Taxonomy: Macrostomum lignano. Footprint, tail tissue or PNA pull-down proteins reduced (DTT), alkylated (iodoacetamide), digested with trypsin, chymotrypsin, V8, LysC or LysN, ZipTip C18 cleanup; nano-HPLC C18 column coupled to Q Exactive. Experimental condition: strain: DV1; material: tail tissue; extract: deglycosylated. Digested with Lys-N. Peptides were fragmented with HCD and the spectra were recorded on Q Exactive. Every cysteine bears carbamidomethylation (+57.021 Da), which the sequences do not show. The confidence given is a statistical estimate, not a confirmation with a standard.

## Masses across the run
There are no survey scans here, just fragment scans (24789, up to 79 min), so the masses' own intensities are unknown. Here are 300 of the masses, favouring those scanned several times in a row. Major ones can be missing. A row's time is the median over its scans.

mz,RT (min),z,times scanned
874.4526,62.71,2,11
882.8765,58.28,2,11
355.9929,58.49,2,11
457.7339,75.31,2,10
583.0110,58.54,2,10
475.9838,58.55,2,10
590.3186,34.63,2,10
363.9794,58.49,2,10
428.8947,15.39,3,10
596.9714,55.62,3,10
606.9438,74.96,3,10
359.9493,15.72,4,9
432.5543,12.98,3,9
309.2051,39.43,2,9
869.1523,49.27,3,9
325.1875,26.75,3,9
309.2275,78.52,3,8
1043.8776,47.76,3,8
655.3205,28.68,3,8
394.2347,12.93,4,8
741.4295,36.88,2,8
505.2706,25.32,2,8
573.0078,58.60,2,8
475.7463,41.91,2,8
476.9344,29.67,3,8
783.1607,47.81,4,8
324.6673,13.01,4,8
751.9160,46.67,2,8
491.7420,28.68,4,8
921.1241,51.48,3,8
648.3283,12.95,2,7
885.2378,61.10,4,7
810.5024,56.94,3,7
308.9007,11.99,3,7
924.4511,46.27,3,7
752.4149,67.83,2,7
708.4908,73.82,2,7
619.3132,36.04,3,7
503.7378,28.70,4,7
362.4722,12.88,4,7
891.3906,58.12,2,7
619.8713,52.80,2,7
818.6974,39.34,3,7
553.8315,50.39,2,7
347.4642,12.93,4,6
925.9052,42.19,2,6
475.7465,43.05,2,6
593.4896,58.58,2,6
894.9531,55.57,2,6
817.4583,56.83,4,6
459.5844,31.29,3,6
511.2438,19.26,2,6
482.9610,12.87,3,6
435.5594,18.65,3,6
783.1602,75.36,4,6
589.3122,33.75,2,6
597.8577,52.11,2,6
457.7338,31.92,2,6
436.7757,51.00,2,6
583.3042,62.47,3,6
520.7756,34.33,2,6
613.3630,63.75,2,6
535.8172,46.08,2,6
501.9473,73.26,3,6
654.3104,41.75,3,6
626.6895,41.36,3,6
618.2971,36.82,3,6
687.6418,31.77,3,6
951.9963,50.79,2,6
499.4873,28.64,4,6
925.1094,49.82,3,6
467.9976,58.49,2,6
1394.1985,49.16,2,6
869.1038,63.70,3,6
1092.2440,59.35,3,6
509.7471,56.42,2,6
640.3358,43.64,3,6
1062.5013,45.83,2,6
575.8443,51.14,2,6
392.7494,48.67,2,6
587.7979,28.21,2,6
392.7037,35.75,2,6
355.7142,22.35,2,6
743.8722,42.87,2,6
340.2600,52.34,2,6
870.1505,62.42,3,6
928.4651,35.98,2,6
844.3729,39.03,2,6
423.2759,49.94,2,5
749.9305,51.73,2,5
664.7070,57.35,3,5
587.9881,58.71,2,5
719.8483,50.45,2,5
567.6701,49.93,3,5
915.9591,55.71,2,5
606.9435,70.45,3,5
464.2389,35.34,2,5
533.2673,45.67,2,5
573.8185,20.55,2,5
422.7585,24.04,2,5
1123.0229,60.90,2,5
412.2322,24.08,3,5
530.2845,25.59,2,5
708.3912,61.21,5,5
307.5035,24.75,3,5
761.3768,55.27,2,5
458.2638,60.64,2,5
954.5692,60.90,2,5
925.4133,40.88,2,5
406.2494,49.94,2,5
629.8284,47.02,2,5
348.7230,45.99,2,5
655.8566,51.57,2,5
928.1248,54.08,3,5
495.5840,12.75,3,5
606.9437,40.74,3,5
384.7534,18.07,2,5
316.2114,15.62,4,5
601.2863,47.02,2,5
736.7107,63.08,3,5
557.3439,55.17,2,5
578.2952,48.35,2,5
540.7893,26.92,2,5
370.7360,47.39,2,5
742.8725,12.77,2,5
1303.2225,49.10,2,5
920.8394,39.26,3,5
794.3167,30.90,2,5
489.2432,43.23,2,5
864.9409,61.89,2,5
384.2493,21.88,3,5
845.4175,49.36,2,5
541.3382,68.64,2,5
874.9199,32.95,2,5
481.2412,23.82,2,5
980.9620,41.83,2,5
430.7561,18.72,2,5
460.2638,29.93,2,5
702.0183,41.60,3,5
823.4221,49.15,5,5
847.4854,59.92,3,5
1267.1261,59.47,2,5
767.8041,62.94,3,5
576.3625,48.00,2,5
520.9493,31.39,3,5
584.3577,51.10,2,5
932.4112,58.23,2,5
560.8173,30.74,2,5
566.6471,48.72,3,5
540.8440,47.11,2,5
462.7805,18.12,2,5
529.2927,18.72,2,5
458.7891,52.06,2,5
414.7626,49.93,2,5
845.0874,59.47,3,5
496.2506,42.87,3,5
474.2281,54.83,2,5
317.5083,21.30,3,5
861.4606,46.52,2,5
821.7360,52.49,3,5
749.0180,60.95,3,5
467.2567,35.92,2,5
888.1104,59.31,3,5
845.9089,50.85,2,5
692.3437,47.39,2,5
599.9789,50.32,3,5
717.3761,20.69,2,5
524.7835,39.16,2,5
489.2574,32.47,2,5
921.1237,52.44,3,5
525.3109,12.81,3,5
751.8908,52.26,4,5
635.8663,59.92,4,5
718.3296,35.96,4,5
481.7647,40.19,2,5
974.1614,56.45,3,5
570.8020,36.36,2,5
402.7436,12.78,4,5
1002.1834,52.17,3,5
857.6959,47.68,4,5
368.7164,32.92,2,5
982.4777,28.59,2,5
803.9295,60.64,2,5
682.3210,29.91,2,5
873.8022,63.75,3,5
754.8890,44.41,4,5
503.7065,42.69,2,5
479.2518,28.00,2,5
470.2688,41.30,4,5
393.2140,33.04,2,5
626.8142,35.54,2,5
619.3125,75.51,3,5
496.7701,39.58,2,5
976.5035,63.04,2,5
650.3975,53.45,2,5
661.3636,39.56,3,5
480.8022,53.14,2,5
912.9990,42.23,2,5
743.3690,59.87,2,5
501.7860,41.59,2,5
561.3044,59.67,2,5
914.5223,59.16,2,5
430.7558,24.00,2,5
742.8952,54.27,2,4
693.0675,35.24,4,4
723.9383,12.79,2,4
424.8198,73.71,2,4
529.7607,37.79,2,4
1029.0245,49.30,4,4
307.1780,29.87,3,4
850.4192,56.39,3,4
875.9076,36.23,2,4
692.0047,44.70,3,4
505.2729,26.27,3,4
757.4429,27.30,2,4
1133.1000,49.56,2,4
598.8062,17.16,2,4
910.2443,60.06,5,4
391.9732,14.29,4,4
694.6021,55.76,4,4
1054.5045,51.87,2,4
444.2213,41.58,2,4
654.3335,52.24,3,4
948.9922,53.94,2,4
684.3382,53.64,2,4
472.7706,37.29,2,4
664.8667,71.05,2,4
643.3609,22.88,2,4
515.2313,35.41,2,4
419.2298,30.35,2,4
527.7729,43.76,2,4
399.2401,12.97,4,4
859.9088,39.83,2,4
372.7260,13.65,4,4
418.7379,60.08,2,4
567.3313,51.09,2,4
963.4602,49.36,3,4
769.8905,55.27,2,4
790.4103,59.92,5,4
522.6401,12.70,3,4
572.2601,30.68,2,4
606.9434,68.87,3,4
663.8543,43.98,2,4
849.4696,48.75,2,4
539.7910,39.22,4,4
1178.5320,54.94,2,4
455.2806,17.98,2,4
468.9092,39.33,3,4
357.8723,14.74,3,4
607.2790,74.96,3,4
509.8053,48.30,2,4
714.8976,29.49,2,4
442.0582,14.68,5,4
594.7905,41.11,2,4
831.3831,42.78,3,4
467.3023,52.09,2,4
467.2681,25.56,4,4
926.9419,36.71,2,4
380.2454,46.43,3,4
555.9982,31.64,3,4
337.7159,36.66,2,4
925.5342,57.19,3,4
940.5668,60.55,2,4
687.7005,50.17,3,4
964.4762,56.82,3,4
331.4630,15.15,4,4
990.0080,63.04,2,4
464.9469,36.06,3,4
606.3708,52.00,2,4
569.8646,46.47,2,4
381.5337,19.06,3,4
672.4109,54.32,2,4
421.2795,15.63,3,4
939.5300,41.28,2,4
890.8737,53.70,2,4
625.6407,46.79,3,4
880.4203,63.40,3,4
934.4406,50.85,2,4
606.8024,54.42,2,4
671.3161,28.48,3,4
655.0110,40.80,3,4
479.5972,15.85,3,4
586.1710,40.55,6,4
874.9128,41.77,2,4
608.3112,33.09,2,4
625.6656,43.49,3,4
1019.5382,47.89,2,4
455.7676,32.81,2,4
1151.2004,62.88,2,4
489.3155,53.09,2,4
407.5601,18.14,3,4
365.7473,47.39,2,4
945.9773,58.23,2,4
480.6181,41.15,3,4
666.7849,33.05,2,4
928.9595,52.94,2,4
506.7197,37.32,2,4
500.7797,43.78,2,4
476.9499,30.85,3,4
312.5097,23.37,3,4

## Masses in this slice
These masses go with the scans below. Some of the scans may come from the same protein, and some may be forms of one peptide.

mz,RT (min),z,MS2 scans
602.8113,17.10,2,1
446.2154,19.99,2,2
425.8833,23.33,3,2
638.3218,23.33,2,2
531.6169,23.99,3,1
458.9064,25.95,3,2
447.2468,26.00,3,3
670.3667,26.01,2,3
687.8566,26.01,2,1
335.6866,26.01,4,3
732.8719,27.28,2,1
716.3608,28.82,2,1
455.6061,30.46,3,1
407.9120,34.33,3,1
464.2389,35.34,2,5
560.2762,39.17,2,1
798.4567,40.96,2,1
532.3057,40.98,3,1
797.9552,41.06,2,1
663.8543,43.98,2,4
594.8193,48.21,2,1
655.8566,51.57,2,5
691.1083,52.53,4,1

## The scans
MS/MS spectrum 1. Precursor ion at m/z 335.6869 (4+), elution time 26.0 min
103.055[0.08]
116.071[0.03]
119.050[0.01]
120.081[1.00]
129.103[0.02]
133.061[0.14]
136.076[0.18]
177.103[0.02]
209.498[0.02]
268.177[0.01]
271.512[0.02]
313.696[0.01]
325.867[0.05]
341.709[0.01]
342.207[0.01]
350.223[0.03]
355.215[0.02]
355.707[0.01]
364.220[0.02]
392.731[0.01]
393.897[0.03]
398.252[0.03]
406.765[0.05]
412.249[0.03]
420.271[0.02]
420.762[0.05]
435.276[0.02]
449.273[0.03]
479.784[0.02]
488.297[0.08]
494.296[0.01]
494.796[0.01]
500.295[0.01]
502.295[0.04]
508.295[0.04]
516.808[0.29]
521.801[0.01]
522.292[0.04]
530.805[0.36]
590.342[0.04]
Hits:
  KRQGRTLYGFGG	0.99
Source protein: Histone H4 (A0A1I8JLE2)
What each peak is:
120.081: Imm-F
133.061: y2
136.076: Imm-Y
268.177: b2-17
313.696: b5^2
355.215: b6-18^2
355.707: b6-17^2
364.220: b6^2
412.249: b7-17^2
420.762: b7^2
502.295: b8^2
521.801: b9-18^2
522.292: b9-17^2
530.805: b9^2

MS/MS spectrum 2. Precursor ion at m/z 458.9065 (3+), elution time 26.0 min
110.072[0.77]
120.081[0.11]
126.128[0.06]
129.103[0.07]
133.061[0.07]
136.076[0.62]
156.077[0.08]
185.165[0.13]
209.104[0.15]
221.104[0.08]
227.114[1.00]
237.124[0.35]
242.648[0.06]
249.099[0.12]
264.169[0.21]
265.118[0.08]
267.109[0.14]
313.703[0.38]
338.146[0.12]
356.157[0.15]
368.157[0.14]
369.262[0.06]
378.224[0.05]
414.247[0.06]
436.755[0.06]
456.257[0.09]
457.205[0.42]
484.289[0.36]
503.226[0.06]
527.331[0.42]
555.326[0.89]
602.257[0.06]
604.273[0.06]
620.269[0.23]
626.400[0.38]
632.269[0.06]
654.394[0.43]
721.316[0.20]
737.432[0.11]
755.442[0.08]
Hits:
  VIRDAVTYTEHA	0.99
Source protein: Histone H4 (A0A1I8JLE2)
What each peak is:
110.072: Imm-H
136.076: Imm-Y
185.165: a2
209.104: y2-18
227.114: y2
237.124: int(TY-28)
242.648: b4^2
249.099: int(EH-18)
265.118: int(TY)
267.109: int(EH)
338.146: y3-18
356.157: y3
368.157: int(TEH)
369.262: b3
378.224: b7^2
456.257: int(IRDA)
457.205: y4
484.289: b4
527.331: a5
555.326: b5
602.257: y5-18
620.269: y5
626.400: a6
654.394: b6
721.316: y6
737.432: b7-18
755.442: b7

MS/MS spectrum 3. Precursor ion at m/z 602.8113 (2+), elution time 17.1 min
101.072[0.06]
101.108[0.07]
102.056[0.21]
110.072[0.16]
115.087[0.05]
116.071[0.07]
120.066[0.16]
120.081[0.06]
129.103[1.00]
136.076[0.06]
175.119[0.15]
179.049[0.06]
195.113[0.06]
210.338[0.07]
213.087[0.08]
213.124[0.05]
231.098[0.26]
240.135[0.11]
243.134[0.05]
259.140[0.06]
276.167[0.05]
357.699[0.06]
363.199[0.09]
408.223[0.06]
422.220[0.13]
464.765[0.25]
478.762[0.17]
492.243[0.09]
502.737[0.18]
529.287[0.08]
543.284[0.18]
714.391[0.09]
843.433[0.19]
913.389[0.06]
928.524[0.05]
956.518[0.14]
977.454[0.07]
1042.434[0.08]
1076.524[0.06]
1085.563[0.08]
Hits:
  KVQRSDELET	0.95
Source protein: Ig-like domain-containing protein (A0A1I8ITN0)
What each peak is:
101.072: Imm-Q
101.108: a1
102.056: y1-18
120.066: y1
231.098: y2-18
357.699: b6^2
422.220: b7^2
478.762: b8^2
543.284: b9^2
714.391: b6
843.433: b7
928.524: a8
956.518: b8
977.454: y8
1076.524: y9
1085.563: b9

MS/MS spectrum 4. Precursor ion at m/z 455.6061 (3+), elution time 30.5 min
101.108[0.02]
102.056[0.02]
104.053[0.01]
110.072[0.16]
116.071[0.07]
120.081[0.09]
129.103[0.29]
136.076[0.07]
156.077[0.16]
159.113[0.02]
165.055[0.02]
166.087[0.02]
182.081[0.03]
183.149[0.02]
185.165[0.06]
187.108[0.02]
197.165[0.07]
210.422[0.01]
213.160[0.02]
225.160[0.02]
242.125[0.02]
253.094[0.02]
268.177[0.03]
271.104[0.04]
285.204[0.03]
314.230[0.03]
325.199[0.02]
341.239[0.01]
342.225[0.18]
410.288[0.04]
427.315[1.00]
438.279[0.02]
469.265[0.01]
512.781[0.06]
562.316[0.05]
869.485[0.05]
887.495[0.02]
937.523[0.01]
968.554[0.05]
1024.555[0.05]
Hits:
  KIVSGNLRILDH	0.90
Source protein: UTP--glucose-1-phosphate uridylyltransferase (A0A1I8GBX9)
What each peak is:
101.108: a1
110.072: Imm-H
156.077: y1
225.160: b2-17
253.094: y2-18
271.104: y2
469.265: y8^2
512.781: y9^2
562.316: y10^2
937.523: y8
1024.555: y9

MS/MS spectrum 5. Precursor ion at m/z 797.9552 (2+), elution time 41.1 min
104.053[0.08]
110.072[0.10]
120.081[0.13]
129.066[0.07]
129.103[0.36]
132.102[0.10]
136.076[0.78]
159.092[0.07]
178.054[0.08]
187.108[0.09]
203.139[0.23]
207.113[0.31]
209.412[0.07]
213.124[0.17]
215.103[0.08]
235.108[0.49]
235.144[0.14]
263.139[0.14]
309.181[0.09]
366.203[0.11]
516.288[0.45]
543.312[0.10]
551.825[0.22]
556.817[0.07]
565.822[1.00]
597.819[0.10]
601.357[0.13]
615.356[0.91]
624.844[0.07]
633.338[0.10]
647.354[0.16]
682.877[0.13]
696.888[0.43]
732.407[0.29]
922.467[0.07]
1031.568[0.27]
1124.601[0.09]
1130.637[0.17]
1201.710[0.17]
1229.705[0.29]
Hits:
  KRKTVTAMDVVYAL	0.90
Source protein: Histone H4 (A0A1I8JLE2)
What each peak is:
104.053: Imm-M
132.102: y1
136.076: Imm-Y
187.108: int(DV-28)
203.139: y2
207.113: int(YA-28)
215.103: int(DV)
235.108: int(YA)
235.144: int(VY-28)
263.139: int(VY)
366.203: y3
516.288: b9^2
556.817: b10-18^2
565.822: b10^2
615.356: b11^2
696.888: b12^2
732.407: b13^2
1031.568: b9
1130.637: b10
1201.710: a11
1229.705: b11

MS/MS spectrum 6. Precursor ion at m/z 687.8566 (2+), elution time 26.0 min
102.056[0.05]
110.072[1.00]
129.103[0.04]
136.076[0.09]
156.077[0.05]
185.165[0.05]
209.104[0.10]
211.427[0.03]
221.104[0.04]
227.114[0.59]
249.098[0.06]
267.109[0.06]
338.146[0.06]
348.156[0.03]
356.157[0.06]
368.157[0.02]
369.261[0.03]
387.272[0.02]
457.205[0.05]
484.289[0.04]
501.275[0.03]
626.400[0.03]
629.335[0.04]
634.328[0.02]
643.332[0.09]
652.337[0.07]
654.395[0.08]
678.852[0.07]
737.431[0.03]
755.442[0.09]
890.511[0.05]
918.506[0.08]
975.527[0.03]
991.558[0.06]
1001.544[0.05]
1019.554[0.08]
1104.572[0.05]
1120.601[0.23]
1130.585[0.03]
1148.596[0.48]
The same neutral mass as scan 2, in a different charge state and at about the same time. The peaks in common include scan 2's b3, b4, b6, b7, y2, y3 and y4.
Hits:
  VIRDAVTYTEHA	0.99
Source protein: Histone H4 (A0A1I8JLE2)
What each peak is:
102.056: Imm-E
110.072: Imm-H
136.076: Imm-Y
185.165: a2
209.104: y2-18
227.114: y2
249.098: int(EH-18)
267.109: int(EH)
338.146: y3-18
356.157: y3
368.157: int(TEH)
369.261: b3
457.205: y4
484.289: b4
501.275: b9-18^2
626.400: a6
634.328: b11-18^2
643.332: b11^2
654.395: b6
678.852: prec-18^2
737.431: b7-18
755.442: b7
890.511: a8
918.506: b8
991.558: a9
1001.544: b9-18
1019.554: b9
1120.601: a10
1130.585: b10-18
1148.596: b10

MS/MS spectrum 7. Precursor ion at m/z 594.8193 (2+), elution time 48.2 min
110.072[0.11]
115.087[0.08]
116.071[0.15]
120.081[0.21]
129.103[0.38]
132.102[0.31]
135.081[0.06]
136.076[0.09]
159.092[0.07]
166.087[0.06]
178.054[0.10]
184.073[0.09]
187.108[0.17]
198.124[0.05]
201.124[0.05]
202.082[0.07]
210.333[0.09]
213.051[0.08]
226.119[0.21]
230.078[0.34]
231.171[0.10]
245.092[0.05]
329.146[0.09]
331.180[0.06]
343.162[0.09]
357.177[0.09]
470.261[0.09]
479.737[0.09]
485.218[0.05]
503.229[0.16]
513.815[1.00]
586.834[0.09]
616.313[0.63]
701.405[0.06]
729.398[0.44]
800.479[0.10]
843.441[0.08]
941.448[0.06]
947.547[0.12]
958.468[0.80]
Hits:
  KMAGDLINDVL	0.99
Source protein: Peptidase_M24 domain-containing protein (A0A1I8HA57)
What each peak is:
132.102: y1
231.171: y2
329.146: int(NDV)
331.180: b3
343.162: int(IND)
357.177: int(AGDL)
479.737: b9^2
485.218: b5-18
503.229: b5
616.313: b6
701.405: a7
729.398: b7
843.441: b8
941.448: b9-17
958.468: b9

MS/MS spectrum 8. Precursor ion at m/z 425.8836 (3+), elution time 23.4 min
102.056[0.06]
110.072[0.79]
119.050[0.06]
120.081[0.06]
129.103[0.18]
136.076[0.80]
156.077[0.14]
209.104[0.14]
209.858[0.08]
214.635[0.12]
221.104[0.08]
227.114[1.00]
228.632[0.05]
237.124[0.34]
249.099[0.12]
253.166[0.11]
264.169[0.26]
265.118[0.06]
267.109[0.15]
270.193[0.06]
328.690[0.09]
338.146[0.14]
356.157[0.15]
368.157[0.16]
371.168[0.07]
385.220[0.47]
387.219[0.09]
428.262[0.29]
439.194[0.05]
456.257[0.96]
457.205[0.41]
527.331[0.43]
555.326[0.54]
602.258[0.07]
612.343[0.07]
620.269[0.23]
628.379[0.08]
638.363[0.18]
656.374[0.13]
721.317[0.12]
Compared with scan 2, the neutral mass is about 99.07 Da lighter. Recurring here: that scan's y2, y3, y4, y5 and y6. Moved by the same mass: that scan's b3 to 270.193 (b2 here), b4 to 385.220 (b3 here), b5 to 456.257 (b4 here), b6 to 555.326 (b5 here), b7 to 656.374 (b6 here).
Hits:
  IRDAVTYTEHA	0.99
Source protein: Histone H4 (A0A1I8JLE2)
What each peak is:
102.056: Imm-E
110.072: Imm-H
136.076: Imm-Y
209.104: y2-18
227.114: y2
228.632: b4^2
237.124: int(TY-28)
249.099: int(EH-18)
253.166: b2-17
265.118: int(TY)
267.109: int(EH)
270.193: b2
328.690: b6^2
338.146: y3-18
356.157: y3
368.157: int(TEH)
385.220: b3
428.262: a4
439.194: y4-18
456.257: b4
457.205: y4
527.331: a5
555.326: b5
602.258: y5-18
620.269: y5
628.379: a6
638.363: b6-18
656.374: b6
721.317: y6

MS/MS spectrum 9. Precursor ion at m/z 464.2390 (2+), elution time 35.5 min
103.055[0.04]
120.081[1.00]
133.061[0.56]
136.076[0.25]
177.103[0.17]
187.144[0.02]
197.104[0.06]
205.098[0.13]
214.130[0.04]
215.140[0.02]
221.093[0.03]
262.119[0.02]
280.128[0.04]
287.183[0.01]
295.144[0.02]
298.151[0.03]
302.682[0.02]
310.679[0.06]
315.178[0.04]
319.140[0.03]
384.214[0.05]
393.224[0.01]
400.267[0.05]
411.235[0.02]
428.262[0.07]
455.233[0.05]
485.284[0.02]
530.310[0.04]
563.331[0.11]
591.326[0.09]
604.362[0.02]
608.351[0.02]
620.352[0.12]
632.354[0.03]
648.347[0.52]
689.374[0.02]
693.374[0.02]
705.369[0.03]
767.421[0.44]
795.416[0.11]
Hits:
  GRTLYGFGG	0.99
Source protein: Histone H4 (A0A1I8JLE2)
What each peak is:
120.081: Imm-F
133.061: y2
136.076: Imm-Y
177.103: int(GF-28)
187.144: int(TL-28)
197.104: b2-17
205.098: int(GF)
214.130: b2
215.140: int(TL)
221.093: int(YG)
262.119: y3-18
280.128: y3
287.183: a3
298.151: b3-17
315.178: b3
319.140: y4-18
400.267: a4
411.235: b4-17
428.262: b4
455.233: prec-18^2
563.331: a5
591.326: b5
620.352: a6
648.347: b6
767.421: a7
795.416: b7

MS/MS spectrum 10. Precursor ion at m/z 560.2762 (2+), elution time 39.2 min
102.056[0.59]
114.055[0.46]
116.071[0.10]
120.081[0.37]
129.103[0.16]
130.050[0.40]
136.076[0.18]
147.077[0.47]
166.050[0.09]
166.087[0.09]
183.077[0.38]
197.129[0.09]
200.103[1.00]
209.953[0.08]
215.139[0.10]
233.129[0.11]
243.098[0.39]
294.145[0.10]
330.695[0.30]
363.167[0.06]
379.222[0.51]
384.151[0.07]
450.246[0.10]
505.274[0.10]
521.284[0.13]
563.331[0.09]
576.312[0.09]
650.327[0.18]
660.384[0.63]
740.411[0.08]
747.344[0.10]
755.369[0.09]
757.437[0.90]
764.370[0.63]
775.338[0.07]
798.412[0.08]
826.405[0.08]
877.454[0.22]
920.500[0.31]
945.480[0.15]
Hits:
  [Acetyl]-AELNERAFQ	0.99
Source protein: Small ribosomal subunit protein uS17 (BOX15_Mlig014973g1, A0A267DMY8)
What each peak is:
102.056: Imm-E
114.055: b1
120.081: Imm-F
130.050: y1-17
147.077: y1
243.098: b2
294.145: y2
521.284: y4
650.327: y5
747.344: y6-17
755.369: b6
764.370: y6
798.412: a7
826.405: b7
877.454: y7

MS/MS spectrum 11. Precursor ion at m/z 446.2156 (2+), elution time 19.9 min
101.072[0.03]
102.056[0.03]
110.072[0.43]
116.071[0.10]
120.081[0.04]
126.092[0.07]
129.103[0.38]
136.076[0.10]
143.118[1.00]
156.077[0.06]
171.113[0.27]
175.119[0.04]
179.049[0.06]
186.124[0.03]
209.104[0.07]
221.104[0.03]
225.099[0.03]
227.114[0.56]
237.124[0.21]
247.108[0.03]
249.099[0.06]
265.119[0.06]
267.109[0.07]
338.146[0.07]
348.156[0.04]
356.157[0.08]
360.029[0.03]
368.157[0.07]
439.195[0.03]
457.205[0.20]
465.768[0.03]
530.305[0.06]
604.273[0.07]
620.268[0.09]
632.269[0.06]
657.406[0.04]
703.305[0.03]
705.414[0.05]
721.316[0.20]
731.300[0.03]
Compared with scan 8, this peptide measures about 384.21 Da lighter. Shared peaks include that scan's y2, y3, y4, y5 and y6. Moved by the same mass: that scan's b5 to 171.113 (b2 here).
Hits:
  AVTYTEHA	0.99
Source protein: Histone H4 (A0A1I8JLE2)
What each peak is:
102.056: Imm-E
110.072: Imm-H
136.076: Imm-Y
143.118: a2
171.113: b2
209.104: y2-18
227.114: y2
237.124: int(TY-28)
247.108: int(TY-18)
249.099: int(EH-18)
265.119: int(TY)
267.109: int(EH)
338.146: y3-18
356.157: y3
368.157: int(TEH)
439.195: y4-18
457.205: y4
620.268: y5
703.305: y6-18
721.316: y6

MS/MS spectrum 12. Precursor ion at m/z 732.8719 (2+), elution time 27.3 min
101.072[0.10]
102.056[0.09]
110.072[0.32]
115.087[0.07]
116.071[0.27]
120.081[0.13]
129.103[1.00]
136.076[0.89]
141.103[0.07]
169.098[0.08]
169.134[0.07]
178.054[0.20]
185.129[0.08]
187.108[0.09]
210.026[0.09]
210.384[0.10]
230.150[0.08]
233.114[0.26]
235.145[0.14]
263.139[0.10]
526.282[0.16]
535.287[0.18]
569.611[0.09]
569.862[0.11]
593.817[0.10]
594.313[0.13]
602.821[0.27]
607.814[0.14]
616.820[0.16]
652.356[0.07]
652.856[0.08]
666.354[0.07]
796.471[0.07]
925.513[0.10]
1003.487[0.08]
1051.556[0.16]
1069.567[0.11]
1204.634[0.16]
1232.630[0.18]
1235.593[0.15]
Hits:
  KTPREAIEGSYVD	0.99
Source protein: Small ribosomal subunit protein uS17 (BOX15_Mlig014973g1, A0A267DMY8)
What each peak is:
102.056: Imm-E
136.076: Imm-Y
230.150: b2
233.114: y2
526.282: b10-18^2
535.287: b10^2
607.814: b11-18^2
616.820: b11^2
666.354: b12^2
796.471: b7
925.513: b8
1051.556: b10-18
1069.567: b10
1204.634: a11
1232.630: b11
1235.593: y11

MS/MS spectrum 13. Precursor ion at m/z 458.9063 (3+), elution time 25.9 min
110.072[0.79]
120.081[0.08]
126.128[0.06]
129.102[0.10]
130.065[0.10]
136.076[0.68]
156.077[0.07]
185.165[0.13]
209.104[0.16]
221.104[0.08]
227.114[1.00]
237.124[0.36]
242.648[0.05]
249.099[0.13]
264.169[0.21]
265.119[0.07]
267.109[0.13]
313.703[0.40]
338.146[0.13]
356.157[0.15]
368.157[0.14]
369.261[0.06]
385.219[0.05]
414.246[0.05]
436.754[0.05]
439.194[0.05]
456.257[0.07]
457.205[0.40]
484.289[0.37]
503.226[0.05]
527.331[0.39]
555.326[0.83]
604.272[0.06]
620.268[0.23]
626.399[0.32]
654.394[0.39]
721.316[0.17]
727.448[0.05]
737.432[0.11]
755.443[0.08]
The same precursor as scan 2 and at about the same time. Recurring here: scan 2's b5, b6, b7, y2, y3, y4, y5 and y6.
Hits:
  VIRDAVTYTEHA	0.99
Source protein: Histone H4 (A0A1I8JLE2)
What each peak is:
110.072: Imm-H
136.076: Imm-Y
185.165: a2
209.104: y2-18
227.114: y2
237.124: int(TY-28)
242.648: b4^2
249.099: int(EH-18)
265.119: int(TY)
267.109: int(EH)
338.146: y3-18
356.157: y3
368.157: int(TEH)
369.261: b3
385.219: int(IRD)
439.194: y4-18
456.257: int(IRDA)
457.205: y4
484.289: b4
527.331: a5
555.326: b5
620.268: y5
626.399: a6
654.394: b6
721.316: y6
727.448: a7
737.432: b7-18
755.443: b7

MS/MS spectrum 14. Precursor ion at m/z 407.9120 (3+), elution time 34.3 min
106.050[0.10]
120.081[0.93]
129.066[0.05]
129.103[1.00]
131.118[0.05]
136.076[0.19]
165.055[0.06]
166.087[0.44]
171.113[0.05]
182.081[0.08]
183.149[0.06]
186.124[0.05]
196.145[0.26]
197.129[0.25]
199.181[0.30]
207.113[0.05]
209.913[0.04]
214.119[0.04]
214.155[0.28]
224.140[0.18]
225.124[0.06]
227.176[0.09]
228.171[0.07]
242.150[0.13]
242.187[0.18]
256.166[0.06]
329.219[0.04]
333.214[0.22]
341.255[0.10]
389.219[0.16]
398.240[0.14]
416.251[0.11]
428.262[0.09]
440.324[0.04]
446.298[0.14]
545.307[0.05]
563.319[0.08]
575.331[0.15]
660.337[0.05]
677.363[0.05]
Hits:
  KTVSFNVIKVS	0.99
Source protein: Small ribosomal subunit protein uS17 (BOX15_Mlig014973g1, A0A267DMY8)
What each peak is:
106.050: y1
120.081: Imm-F
329.219: b3
333.214: y3
341.255: int(VIK)
398.240: b4-18
416.251: b4
440.324: int(VIKV)
446.298: y4
545.307: b5-18
563.319: b5
660.337: b6-17
677.363: b6

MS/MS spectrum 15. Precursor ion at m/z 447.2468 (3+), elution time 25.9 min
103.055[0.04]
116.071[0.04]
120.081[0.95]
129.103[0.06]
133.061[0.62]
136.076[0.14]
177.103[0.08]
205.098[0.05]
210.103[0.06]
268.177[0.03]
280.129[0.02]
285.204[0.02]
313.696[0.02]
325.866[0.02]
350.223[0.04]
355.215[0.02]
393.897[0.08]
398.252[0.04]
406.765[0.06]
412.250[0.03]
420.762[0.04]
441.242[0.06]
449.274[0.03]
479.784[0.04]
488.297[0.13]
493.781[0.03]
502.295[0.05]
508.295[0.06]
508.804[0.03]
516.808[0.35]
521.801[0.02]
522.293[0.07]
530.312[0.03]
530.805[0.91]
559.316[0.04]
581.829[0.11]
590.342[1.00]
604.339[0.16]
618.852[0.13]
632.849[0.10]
The same neutral mass as scan 1, at another charge and at about the same time. Recurring here: that scan's b5^2, b7^2, b8^2, b9^2 and y2.
Hits:
  KRQGRTLYGFGG	0.99
Source protein: Histone H4 (A0A1I8JLE2)
What each peak is:
120.081: Imm-F
133.061: y2
136.076: Imm-Y
177.103: int(GF-28)
205.098: int(GF)
268.177: b2-17
280.129: y3
285.204: b2
313.696: b5^2
355.215: b6-18^2
412.250: b7-17^2
420.762: b7^2
441.242: prec-18^3
493.781: b8-17^2
502.295: b8^2
521.801: b9-18^2
522.293: b9-17^2
530.805: b9^2
604.339: b10^2
632.849: b11^2

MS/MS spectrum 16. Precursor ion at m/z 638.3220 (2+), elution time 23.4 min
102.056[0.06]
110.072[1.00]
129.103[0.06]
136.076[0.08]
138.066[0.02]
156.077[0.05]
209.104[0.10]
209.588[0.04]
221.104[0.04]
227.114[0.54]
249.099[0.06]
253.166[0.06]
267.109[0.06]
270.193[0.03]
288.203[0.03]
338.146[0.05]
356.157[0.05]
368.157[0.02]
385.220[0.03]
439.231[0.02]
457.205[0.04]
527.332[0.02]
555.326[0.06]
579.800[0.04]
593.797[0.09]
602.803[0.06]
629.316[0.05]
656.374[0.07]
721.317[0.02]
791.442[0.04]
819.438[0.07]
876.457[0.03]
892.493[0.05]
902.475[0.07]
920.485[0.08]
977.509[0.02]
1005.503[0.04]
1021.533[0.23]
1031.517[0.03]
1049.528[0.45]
Same neutral mass as scan 8, at another charge and at about the same time. Recurring here: scan 8's b2, b3, b5, b6, y2, y3, y4 and y6.
Hits:
  IRDAVTYTEHA	0.99
Source protein: Histone H4 (A0A1I8JLE2)
What each peak is:
102.056: Imm-E
110.072: Imm-H
136.076: Imm-Y
209.104: y2-18
227.114: y2
249.099: int(EH-18)
253.166: b2-17
267.109: int(EH)
270.193: b2
338.146: y3-18
356.157: y3
368.157: int(TEH)
385.220: b3
439.231: b4-17
457.205: y4
527.332: a5
555.326: b5
593.797: b10^2
629.316: prec-18^2
656.374: b6
721.317: y6
791.442: a7
819.438: b7
892.493: a8
902.475: b8-18
920.485: b8
1021.533: a9
1031.517: b9-18
1049.528: b9

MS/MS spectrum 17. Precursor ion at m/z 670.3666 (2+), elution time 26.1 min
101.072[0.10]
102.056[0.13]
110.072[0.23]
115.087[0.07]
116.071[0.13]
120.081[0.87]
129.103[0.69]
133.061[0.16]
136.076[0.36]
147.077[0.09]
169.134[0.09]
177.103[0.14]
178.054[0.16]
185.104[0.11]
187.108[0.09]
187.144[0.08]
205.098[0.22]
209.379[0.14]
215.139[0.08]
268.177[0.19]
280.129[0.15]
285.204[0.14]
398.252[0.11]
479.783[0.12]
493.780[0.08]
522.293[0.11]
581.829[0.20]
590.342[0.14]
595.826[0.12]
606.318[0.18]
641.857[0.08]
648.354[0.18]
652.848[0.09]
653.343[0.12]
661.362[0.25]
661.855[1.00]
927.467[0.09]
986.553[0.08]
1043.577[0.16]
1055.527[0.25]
The same neutral mass as scan 15, in a different charge state and at about the same time. Shared peaks include scan 15's b2, y2 and y3.
Hits:
  KRQGRTLYGFGG	0.90
Source protein: Histone H4 (A0A1I8JLE2)
What each peak is:
101.072: Imm-Q
120.081: Imm-F
133.061: y2
136.076: Imm-Y
177.103: int(GF-28)
187.144: int(TL-28)
205.098: int(GF)
215.139: int(TL)
268.177: b2-17
280.129: y3
285.204: b2
493.780: b8-17^2
522.293: b9-17^2
595.826: b10-17^2
606.318: y11^2
661.362: prec-18^2
661.855: prec-17^2
927.467: y9
986.553: b8-17
1043.577: b9-17
1055.527: y10

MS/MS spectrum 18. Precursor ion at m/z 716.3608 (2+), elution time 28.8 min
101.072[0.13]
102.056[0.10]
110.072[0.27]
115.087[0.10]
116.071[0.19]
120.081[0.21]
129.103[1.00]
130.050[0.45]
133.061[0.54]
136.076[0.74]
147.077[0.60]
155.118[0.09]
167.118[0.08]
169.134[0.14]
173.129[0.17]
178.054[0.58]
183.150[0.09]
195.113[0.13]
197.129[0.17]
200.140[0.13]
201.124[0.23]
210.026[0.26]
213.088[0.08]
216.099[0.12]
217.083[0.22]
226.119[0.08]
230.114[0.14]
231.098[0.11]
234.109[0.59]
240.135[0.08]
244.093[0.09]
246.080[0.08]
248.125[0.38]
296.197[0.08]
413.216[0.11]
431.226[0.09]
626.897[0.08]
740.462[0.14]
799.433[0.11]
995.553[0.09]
Hits: not identified

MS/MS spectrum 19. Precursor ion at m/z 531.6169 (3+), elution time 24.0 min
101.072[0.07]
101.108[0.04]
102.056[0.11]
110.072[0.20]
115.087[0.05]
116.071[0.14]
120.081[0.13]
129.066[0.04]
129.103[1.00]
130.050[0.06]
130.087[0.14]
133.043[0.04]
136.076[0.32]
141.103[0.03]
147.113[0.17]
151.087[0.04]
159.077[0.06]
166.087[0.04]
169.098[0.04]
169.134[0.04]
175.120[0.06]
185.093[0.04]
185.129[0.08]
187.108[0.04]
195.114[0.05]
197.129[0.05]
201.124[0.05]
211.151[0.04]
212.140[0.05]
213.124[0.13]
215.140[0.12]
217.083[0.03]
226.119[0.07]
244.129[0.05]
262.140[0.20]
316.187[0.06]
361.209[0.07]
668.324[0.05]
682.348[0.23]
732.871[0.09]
Hits:
  KTPREAIEGSYVDK	0.90
Source protein: Small ribosomal subunit protein uS17 (BOX15_Mlig014973g1, A0A267DMY8)
What each peak is:
101.108: a1
102.056: Imm-E
129.103: y1-18
130.087: y1-17
136.076: Imm-Y
147.113: y1
212.140: b2-18
213.124: b2-17
244.129: y2-18
262.140: y2
361.209: y3
668.324: y6
682.348: y12^2
732.871: y13^2

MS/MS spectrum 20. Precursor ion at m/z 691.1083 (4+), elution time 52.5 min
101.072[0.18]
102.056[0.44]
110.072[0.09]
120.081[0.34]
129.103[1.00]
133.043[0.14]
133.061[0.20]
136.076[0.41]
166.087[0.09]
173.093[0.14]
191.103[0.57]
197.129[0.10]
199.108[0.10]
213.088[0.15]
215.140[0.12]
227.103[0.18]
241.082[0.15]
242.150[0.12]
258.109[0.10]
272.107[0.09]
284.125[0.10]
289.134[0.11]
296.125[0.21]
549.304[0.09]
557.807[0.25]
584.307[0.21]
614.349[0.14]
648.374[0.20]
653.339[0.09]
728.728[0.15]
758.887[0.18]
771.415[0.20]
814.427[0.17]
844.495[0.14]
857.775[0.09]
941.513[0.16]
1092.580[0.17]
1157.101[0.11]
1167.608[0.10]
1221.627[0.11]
Hits:
  KCISGARILDLCELGDRLIQEETA selected as M+1	0.90
Source protein: Peptidase_M24 domain-containing protein (A0A1I8HA57)
What each peak is:
101.072: Imm-Q
102.056: Imm-E
133.043: Imm-C(cam)
173.093: y2-18
191.103: y2
272.107: b2-17
289.134: b2
557.807: b10^2
614.349: b11^2
653.339: b17^3
728.728: b19^3
758.887: b13^2
771.415: b20^3
814.427: b21^3
941.513: y8-18
1092.580: b19^2

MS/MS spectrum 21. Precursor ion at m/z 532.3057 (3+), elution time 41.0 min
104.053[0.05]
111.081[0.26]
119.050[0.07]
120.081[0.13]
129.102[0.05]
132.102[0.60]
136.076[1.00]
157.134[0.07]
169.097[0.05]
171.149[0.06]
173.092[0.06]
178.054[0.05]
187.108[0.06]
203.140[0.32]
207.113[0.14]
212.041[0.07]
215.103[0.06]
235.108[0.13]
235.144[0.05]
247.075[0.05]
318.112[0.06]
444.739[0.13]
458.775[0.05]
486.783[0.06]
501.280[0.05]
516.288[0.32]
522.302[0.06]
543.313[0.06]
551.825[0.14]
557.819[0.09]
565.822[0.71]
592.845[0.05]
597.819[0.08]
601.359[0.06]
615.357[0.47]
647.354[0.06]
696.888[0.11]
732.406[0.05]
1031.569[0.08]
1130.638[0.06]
Same neutral mass as scan 5, at another charge and at about the same time. Recurring here: that scan's b9^2, b10, b10^2, b11^2, b12^2, b13^2, y1 and y2.
Hits:
  KRKTVTAMDVVYAL	0.90
Source protein: Histone H4 (A0A1I8JLE2)
What each peak is:
104.053: Imm-M
132.102: y1
136.076: Imm-Y
173.092: int(TA)
187.108: int(DV-28)
203.140: y2
207.113: int(YA-28)
215.103: int(DV)
235.108: int(YA)
247.075: int(MD)
318.112: int(AMD)
458.775: b8^2
516.288: b9^2
565.822: b10^2
615.357: b11^2
696.888: b12^2
732.406: b13^2
1031.569: b9
1130.638: b10

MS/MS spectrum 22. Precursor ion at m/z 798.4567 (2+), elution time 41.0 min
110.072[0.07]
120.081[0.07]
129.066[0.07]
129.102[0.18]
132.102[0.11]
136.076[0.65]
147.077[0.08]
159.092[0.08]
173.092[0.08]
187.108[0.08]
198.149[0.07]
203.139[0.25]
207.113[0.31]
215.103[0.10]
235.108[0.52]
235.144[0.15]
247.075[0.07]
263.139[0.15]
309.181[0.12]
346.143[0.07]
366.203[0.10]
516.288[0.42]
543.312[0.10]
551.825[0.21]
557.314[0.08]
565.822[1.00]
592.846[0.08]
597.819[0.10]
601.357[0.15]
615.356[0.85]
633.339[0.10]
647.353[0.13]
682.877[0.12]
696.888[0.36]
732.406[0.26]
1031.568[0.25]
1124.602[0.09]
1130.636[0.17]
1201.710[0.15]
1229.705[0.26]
Hits:
  KRKTVTAMDVVYAL selected as M+1	0.90
Source protein: Histone H4 (A0A1I8JLE2)
What each peak is:
132.102: y1
136.076: Imm-Y
173.092: int(TA)
187.108: int(DV-28)
203.139: y2
207.113: int(YA-28)
215.103: int(DV)
235.108: int(YA)
235.144: int(VY-28)
247.075: int(MD)
263.139: int(VY)
346.143: int(MDV)
366.203: y3
516.288: b9^2
557.314: b10-17^2
565.822: b10^2
615.356: b11^2
696.888: b12^2
732.406: b13^2
1031.568: b9
1130.636: b10
1201.710: a11
1229.705: b11

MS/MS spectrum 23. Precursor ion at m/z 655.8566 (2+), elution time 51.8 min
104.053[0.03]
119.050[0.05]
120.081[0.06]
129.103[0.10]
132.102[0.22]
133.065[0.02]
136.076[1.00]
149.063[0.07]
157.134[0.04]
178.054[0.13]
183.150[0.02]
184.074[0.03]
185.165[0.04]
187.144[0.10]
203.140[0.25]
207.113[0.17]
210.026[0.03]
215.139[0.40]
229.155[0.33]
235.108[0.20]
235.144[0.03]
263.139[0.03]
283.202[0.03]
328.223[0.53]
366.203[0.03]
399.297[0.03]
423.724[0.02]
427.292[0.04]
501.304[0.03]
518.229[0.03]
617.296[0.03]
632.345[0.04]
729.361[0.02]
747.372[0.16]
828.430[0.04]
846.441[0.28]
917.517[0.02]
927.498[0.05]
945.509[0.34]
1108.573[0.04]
Relative to scan 21, this peptide measures about 284.20 Da lighter. Shared peaks include scan 21's y1 and y2. Shifted by that mass, divided by the ion's charge: scan 21's b9 to 747.372 (b7 here), b10 to 846.441 (b8 here), b10^2 to 423.724 (b8^2 here).
Hits:
  KTVTAMDVVYAL	0.99
Source protein: Histone H4 (A0A1I8JLE2)
What each peak is:
104.053: Imm-M
132.102: y1
136.076: Imm-Y
203.140: y2
207.113: int(YA-28)
235.108: int(YA)
235.144: int(VY-28)
263.139: int(VY)
366.203: y3
423.724: b8^2
501.304: b5
632.345: b6
729.361: b7-18
747.372: b7
828.430: b8-18
846.441: b8
917.517: a9
927.498: b9-18
945.509: b9
1108.573: b10

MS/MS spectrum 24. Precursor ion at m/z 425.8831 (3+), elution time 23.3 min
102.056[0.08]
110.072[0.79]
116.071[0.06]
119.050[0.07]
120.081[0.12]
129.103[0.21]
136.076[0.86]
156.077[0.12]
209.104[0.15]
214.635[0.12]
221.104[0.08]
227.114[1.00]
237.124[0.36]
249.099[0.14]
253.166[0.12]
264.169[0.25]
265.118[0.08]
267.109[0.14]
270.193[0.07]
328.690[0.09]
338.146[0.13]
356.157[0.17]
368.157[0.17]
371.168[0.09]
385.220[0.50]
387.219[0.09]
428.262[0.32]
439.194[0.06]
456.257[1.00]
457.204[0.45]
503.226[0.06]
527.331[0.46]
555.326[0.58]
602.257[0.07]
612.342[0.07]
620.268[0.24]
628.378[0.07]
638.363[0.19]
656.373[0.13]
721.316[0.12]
Same precursor as scan 8 and at about the same time. Recurring here: scan 8's b5, b6, b6^2, y2, y3, y4, y5 and y6.
Hits:
  IRDAVTYTEHA	0.99
Source protein: Histone H4 (A0A1I8JLE2)
What each peak is:
102.056: Imm-E
110.072: Imm-H
136.076: Imm-Y
209.104: y2-18
227.114: y2
237.124: int(TY-28)
249.099: int(EH-18)
253.166: b2-17
265.118: int(TY)
267.109: int(EH)
270.193: b2
328.690: b6^2
338.146: y3-18
356.157: y3
368.157: int(TEH)
385.220: b3
428.262: a4
439.194: y4-18
456.257: b4
457.204: y4
527.331: a5
555.326: b5
602.257: y5-18
620.268: y5
628.378: a6
638.363: b6-18
656.373: b6
721.316: y6

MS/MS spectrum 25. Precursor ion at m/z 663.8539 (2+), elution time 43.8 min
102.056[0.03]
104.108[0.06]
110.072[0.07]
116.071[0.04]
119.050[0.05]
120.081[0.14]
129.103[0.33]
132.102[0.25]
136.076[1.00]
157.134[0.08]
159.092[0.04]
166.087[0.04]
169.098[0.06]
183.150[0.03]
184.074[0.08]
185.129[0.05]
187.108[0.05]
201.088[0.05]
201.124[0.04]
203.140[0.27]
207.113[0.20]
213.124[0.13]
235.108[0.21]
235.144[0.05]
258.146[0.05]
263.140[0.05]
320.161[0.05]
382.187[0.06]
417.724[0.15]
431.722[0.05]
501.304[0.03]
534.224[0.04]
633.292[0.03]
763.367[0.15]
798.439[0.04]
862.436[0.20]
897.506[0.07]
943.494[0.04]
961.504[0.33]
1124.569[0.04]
Against scan 23, the neutral mass is about 15.99 Da heavier. Shared peaks include scan 23's b5, y1 and y2. Shifted by that mass, divided by the ion's charge: scan 23's b7 to 763.367, b8 to 862.436, b8^2 to 431.722, b9 to 961.504, b10 to 1124.569.
Hits:
  KTVTAM[Oxidation]DVVYAL	0.99
Source protein: Histone H4 (A0A1I8JLE2)
What each peak is:
132.102: y1
136.076: Imm-Y
185.129: y2-18
201.124: int(TV)
203.140: y2
207.113: int(YA-28)
213.124: b2-17
235.108: int(YA)
235.144: int(VY-28)
263.140: int(VY)
382.187: b7^2
431.722: b8^2
501.304: b5
763.367: b7
798.439: b8-64
862.436: b8
897.506: b9-64
943.494: b9-18
961.504: b9
1124.569: b10

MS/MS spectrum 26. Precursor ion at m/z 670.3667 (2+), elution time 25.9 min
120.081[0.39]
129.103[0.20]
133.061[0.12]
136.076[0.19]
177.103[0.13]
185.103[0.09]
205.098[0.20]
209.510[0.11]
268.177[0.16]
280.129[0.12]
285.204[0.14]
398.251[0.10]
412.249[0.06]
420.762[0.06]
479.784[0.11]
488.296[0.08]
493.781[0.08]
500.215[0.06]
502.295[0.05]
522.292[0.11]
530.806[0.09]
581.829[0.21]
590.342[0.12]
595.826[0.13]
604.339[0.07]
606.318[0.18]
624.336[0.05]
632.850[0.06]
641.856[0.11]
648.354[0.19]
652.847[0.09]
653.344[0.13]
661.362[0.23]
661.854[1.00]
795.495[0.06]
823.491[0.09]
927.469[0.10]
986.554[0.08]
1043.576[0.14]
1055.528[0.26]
Same precursor as scan 17 and at about the same time. Shared peaks include scan 17's b2, y2, y3, y9, y10 and y11^2.
Hits:
  KRQGRTLYGFGG	0.99
Source protein: Histone H4 (A0A1I8JLE2)
What each peak is:
120.081: Imm-F
133.061: y2
136.076: Imm-Y
177.103: int(GF-28)
205.098: int(GF)
268.177: b2-17
280.129: y3
285.204: b2
412.249: b7-17^2
420.762: b7^2
493.781: b8-17^2
500.215: y5
502.295: b8^2
522.292: b9-17^2
530.806: b9^2
595.826: b10-17^2
604.339: b10^2
606.318: y11^2
624.336: b11-17^2
632.850: b11^2
661.362: prec-18^2
661.854: prec-17^2
823.491: b7-17
927.469: y9
986.554: b8-17
1043.576: b9-17
1055.528: y10

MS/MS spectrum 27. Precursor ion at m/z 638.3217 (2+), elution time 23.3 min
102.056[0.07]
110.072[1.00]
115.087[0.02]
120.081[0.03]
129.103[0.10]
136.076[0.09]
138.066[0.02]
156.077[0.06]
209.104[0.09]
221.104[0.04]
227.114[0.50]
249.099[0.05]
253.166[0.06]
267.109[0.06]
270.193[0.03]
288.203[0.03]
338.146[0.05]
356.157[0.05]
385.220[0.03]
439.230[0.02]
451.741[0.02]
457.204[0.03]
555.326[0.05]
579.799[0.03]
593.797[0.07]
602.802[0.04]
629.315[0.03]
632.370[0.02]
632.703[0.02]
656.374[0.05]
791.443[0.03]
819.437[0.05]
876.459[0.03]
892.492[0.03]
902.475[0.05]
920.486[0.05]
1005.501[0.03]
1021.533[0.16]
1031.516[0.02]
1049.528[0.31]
Same neutral mass as scan 8, in a different charge state and at about the same time. The peaks in common include that scan's b2, b3, b5, b6, y2, y3 and y4.
Hits:
  IRDAVTYTEHA	0.99
Source protein: Histone H4 (A0A1I8JLE2)
What each peak is:
102.056: Imm-E
110.072: Imm-H
136.076: Imm-Y
209.104: y2-18
227.114: y2
249.099: int(EH-18)
253.166: b2-17
267.109: int(EH)
270.193: b2
338.146: y3-18
356.157: y3
385.220: b3
439.230: b4-17
451.741: b8-18^2
457.204: y4
555.326: b5
593.797: b10^2
629.315: prec-18^2
656.374: b6
791.443: a7
819.437: b7
892.492: a8
902.475: b8-18
920.486: b8
1021.533: a9
1031.516: b9-18
1049.528: b9

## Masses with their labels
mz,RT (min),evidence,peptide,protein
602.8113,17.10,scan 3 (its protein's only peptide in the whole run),KVQRSDELET,Ig-like domain-containing protein (A0A1I8ITN0) (rests on one peptide)
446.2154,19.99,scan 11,AVTYTEHA,Histone H4 (A0A1I8JLE2)
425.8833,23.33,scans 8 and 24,IRDAVTYTEHA,Histone H4 (A0A1I8JLE2)
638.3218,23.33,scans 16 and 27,IRDAVTYTEHA,Histone H4 (A0A1I8JLE2)
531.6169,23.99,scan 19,KTPREAIEGSYVDK,Small ribosomal subunit protein uS17 (A0A267DMY8)
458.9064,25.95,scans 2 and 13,VIRDAVTYTEHA,Histone H4 (A0A1I8JLE2)
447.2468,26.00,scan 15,KRQGRTLYGFGG,Histone H4 (A0A1I8JLE2)
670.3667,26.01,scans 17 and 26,KRQGRTLYGFGG,Histone H4 (A0A1I8JLE2)
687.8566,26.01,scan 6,VIRDAVTYTEHA,Histone H4 (A0A1I8JLE2)
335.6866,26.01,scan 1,KRQGRTLYGFGG,Histone H4 (A0A1I8JLE2)
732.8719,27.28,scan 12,KTPREAIEGSYVD,Small ribosomal subunit protein uS17 (A0A267DMY8)
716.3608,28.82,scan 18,unlabelled,-
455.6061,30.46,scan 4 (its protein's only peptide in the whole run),KIVSGNLRILDH,UTP--glucose-1-phosphate uridylyltransferase (A0A1I8GBX9) (rests on one peptide)
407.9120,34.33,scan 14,KTVSFNVIKVS,Small ribosomal subunit protein uS17 (A0A267DMY8)
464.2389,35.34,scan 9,GRTLYGFGG,Histone H4 (A0A1I8JLE2)
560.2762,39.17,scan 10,[Acetyl]-AELNERAFQ,Small ribosomal subunit protein uS17 (A0A267DMY8)
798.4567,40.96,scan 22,KRKTVTAMDVVYAL selected as M+1,Histone H4 (A0A1I8JLE2)
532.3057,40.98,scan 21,KRKTVTAMDVVYAL,Histone H4 (A0A1I8JLE2)
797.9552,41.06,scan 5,KRKTVTAMDVVYAL,Histone H4 (A0A1I8JLE2)
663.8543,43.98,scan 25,KTVTAM[Oxidation]DVVYAL,Histone H4 (A0A1I8JLE2)
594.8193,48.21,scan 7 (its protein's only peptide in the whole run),KMAGDLINDVL,Peptidase_M24 domain-containing protein (A0A1I8HA57) (rests on one peptide)
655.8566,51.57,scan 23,KTVTAMDVVYAL,Histone H4 (A0A1I8JLE2)
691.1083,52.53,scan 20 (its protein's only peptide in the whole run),KCISGARILDLCELGDRLIQEETA selected as M+1,Peptidase_M24 domain-containing protein (A0A1I8HA57) (rests on one peptide)

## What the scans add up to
- Scans 1, 2, 5, 6, 8, 9, 11, 13, 15, 16, 17, 21, 22, 23, 24, 25, 26 and 27: 7 peptides of Histone H4 (A0A1I8JLE2). These scans cover residues 59-96 of its 142 residues.
- Scans 7 and 20: 2 peptides of Peptidase_M24 domain-containing protein (A0A1I8HA57). These scans cover residues 23-33 and 39-62 of its 391 residues.
- Scans 10, 12, 14 and 19: 4 peptides of Small ribosomal subunit protein uS17 (BOX15_Mlig014973g1, A0A267DMY8). These scans cover residues 9-17, 40-53 and 131-141 of its 155 residues.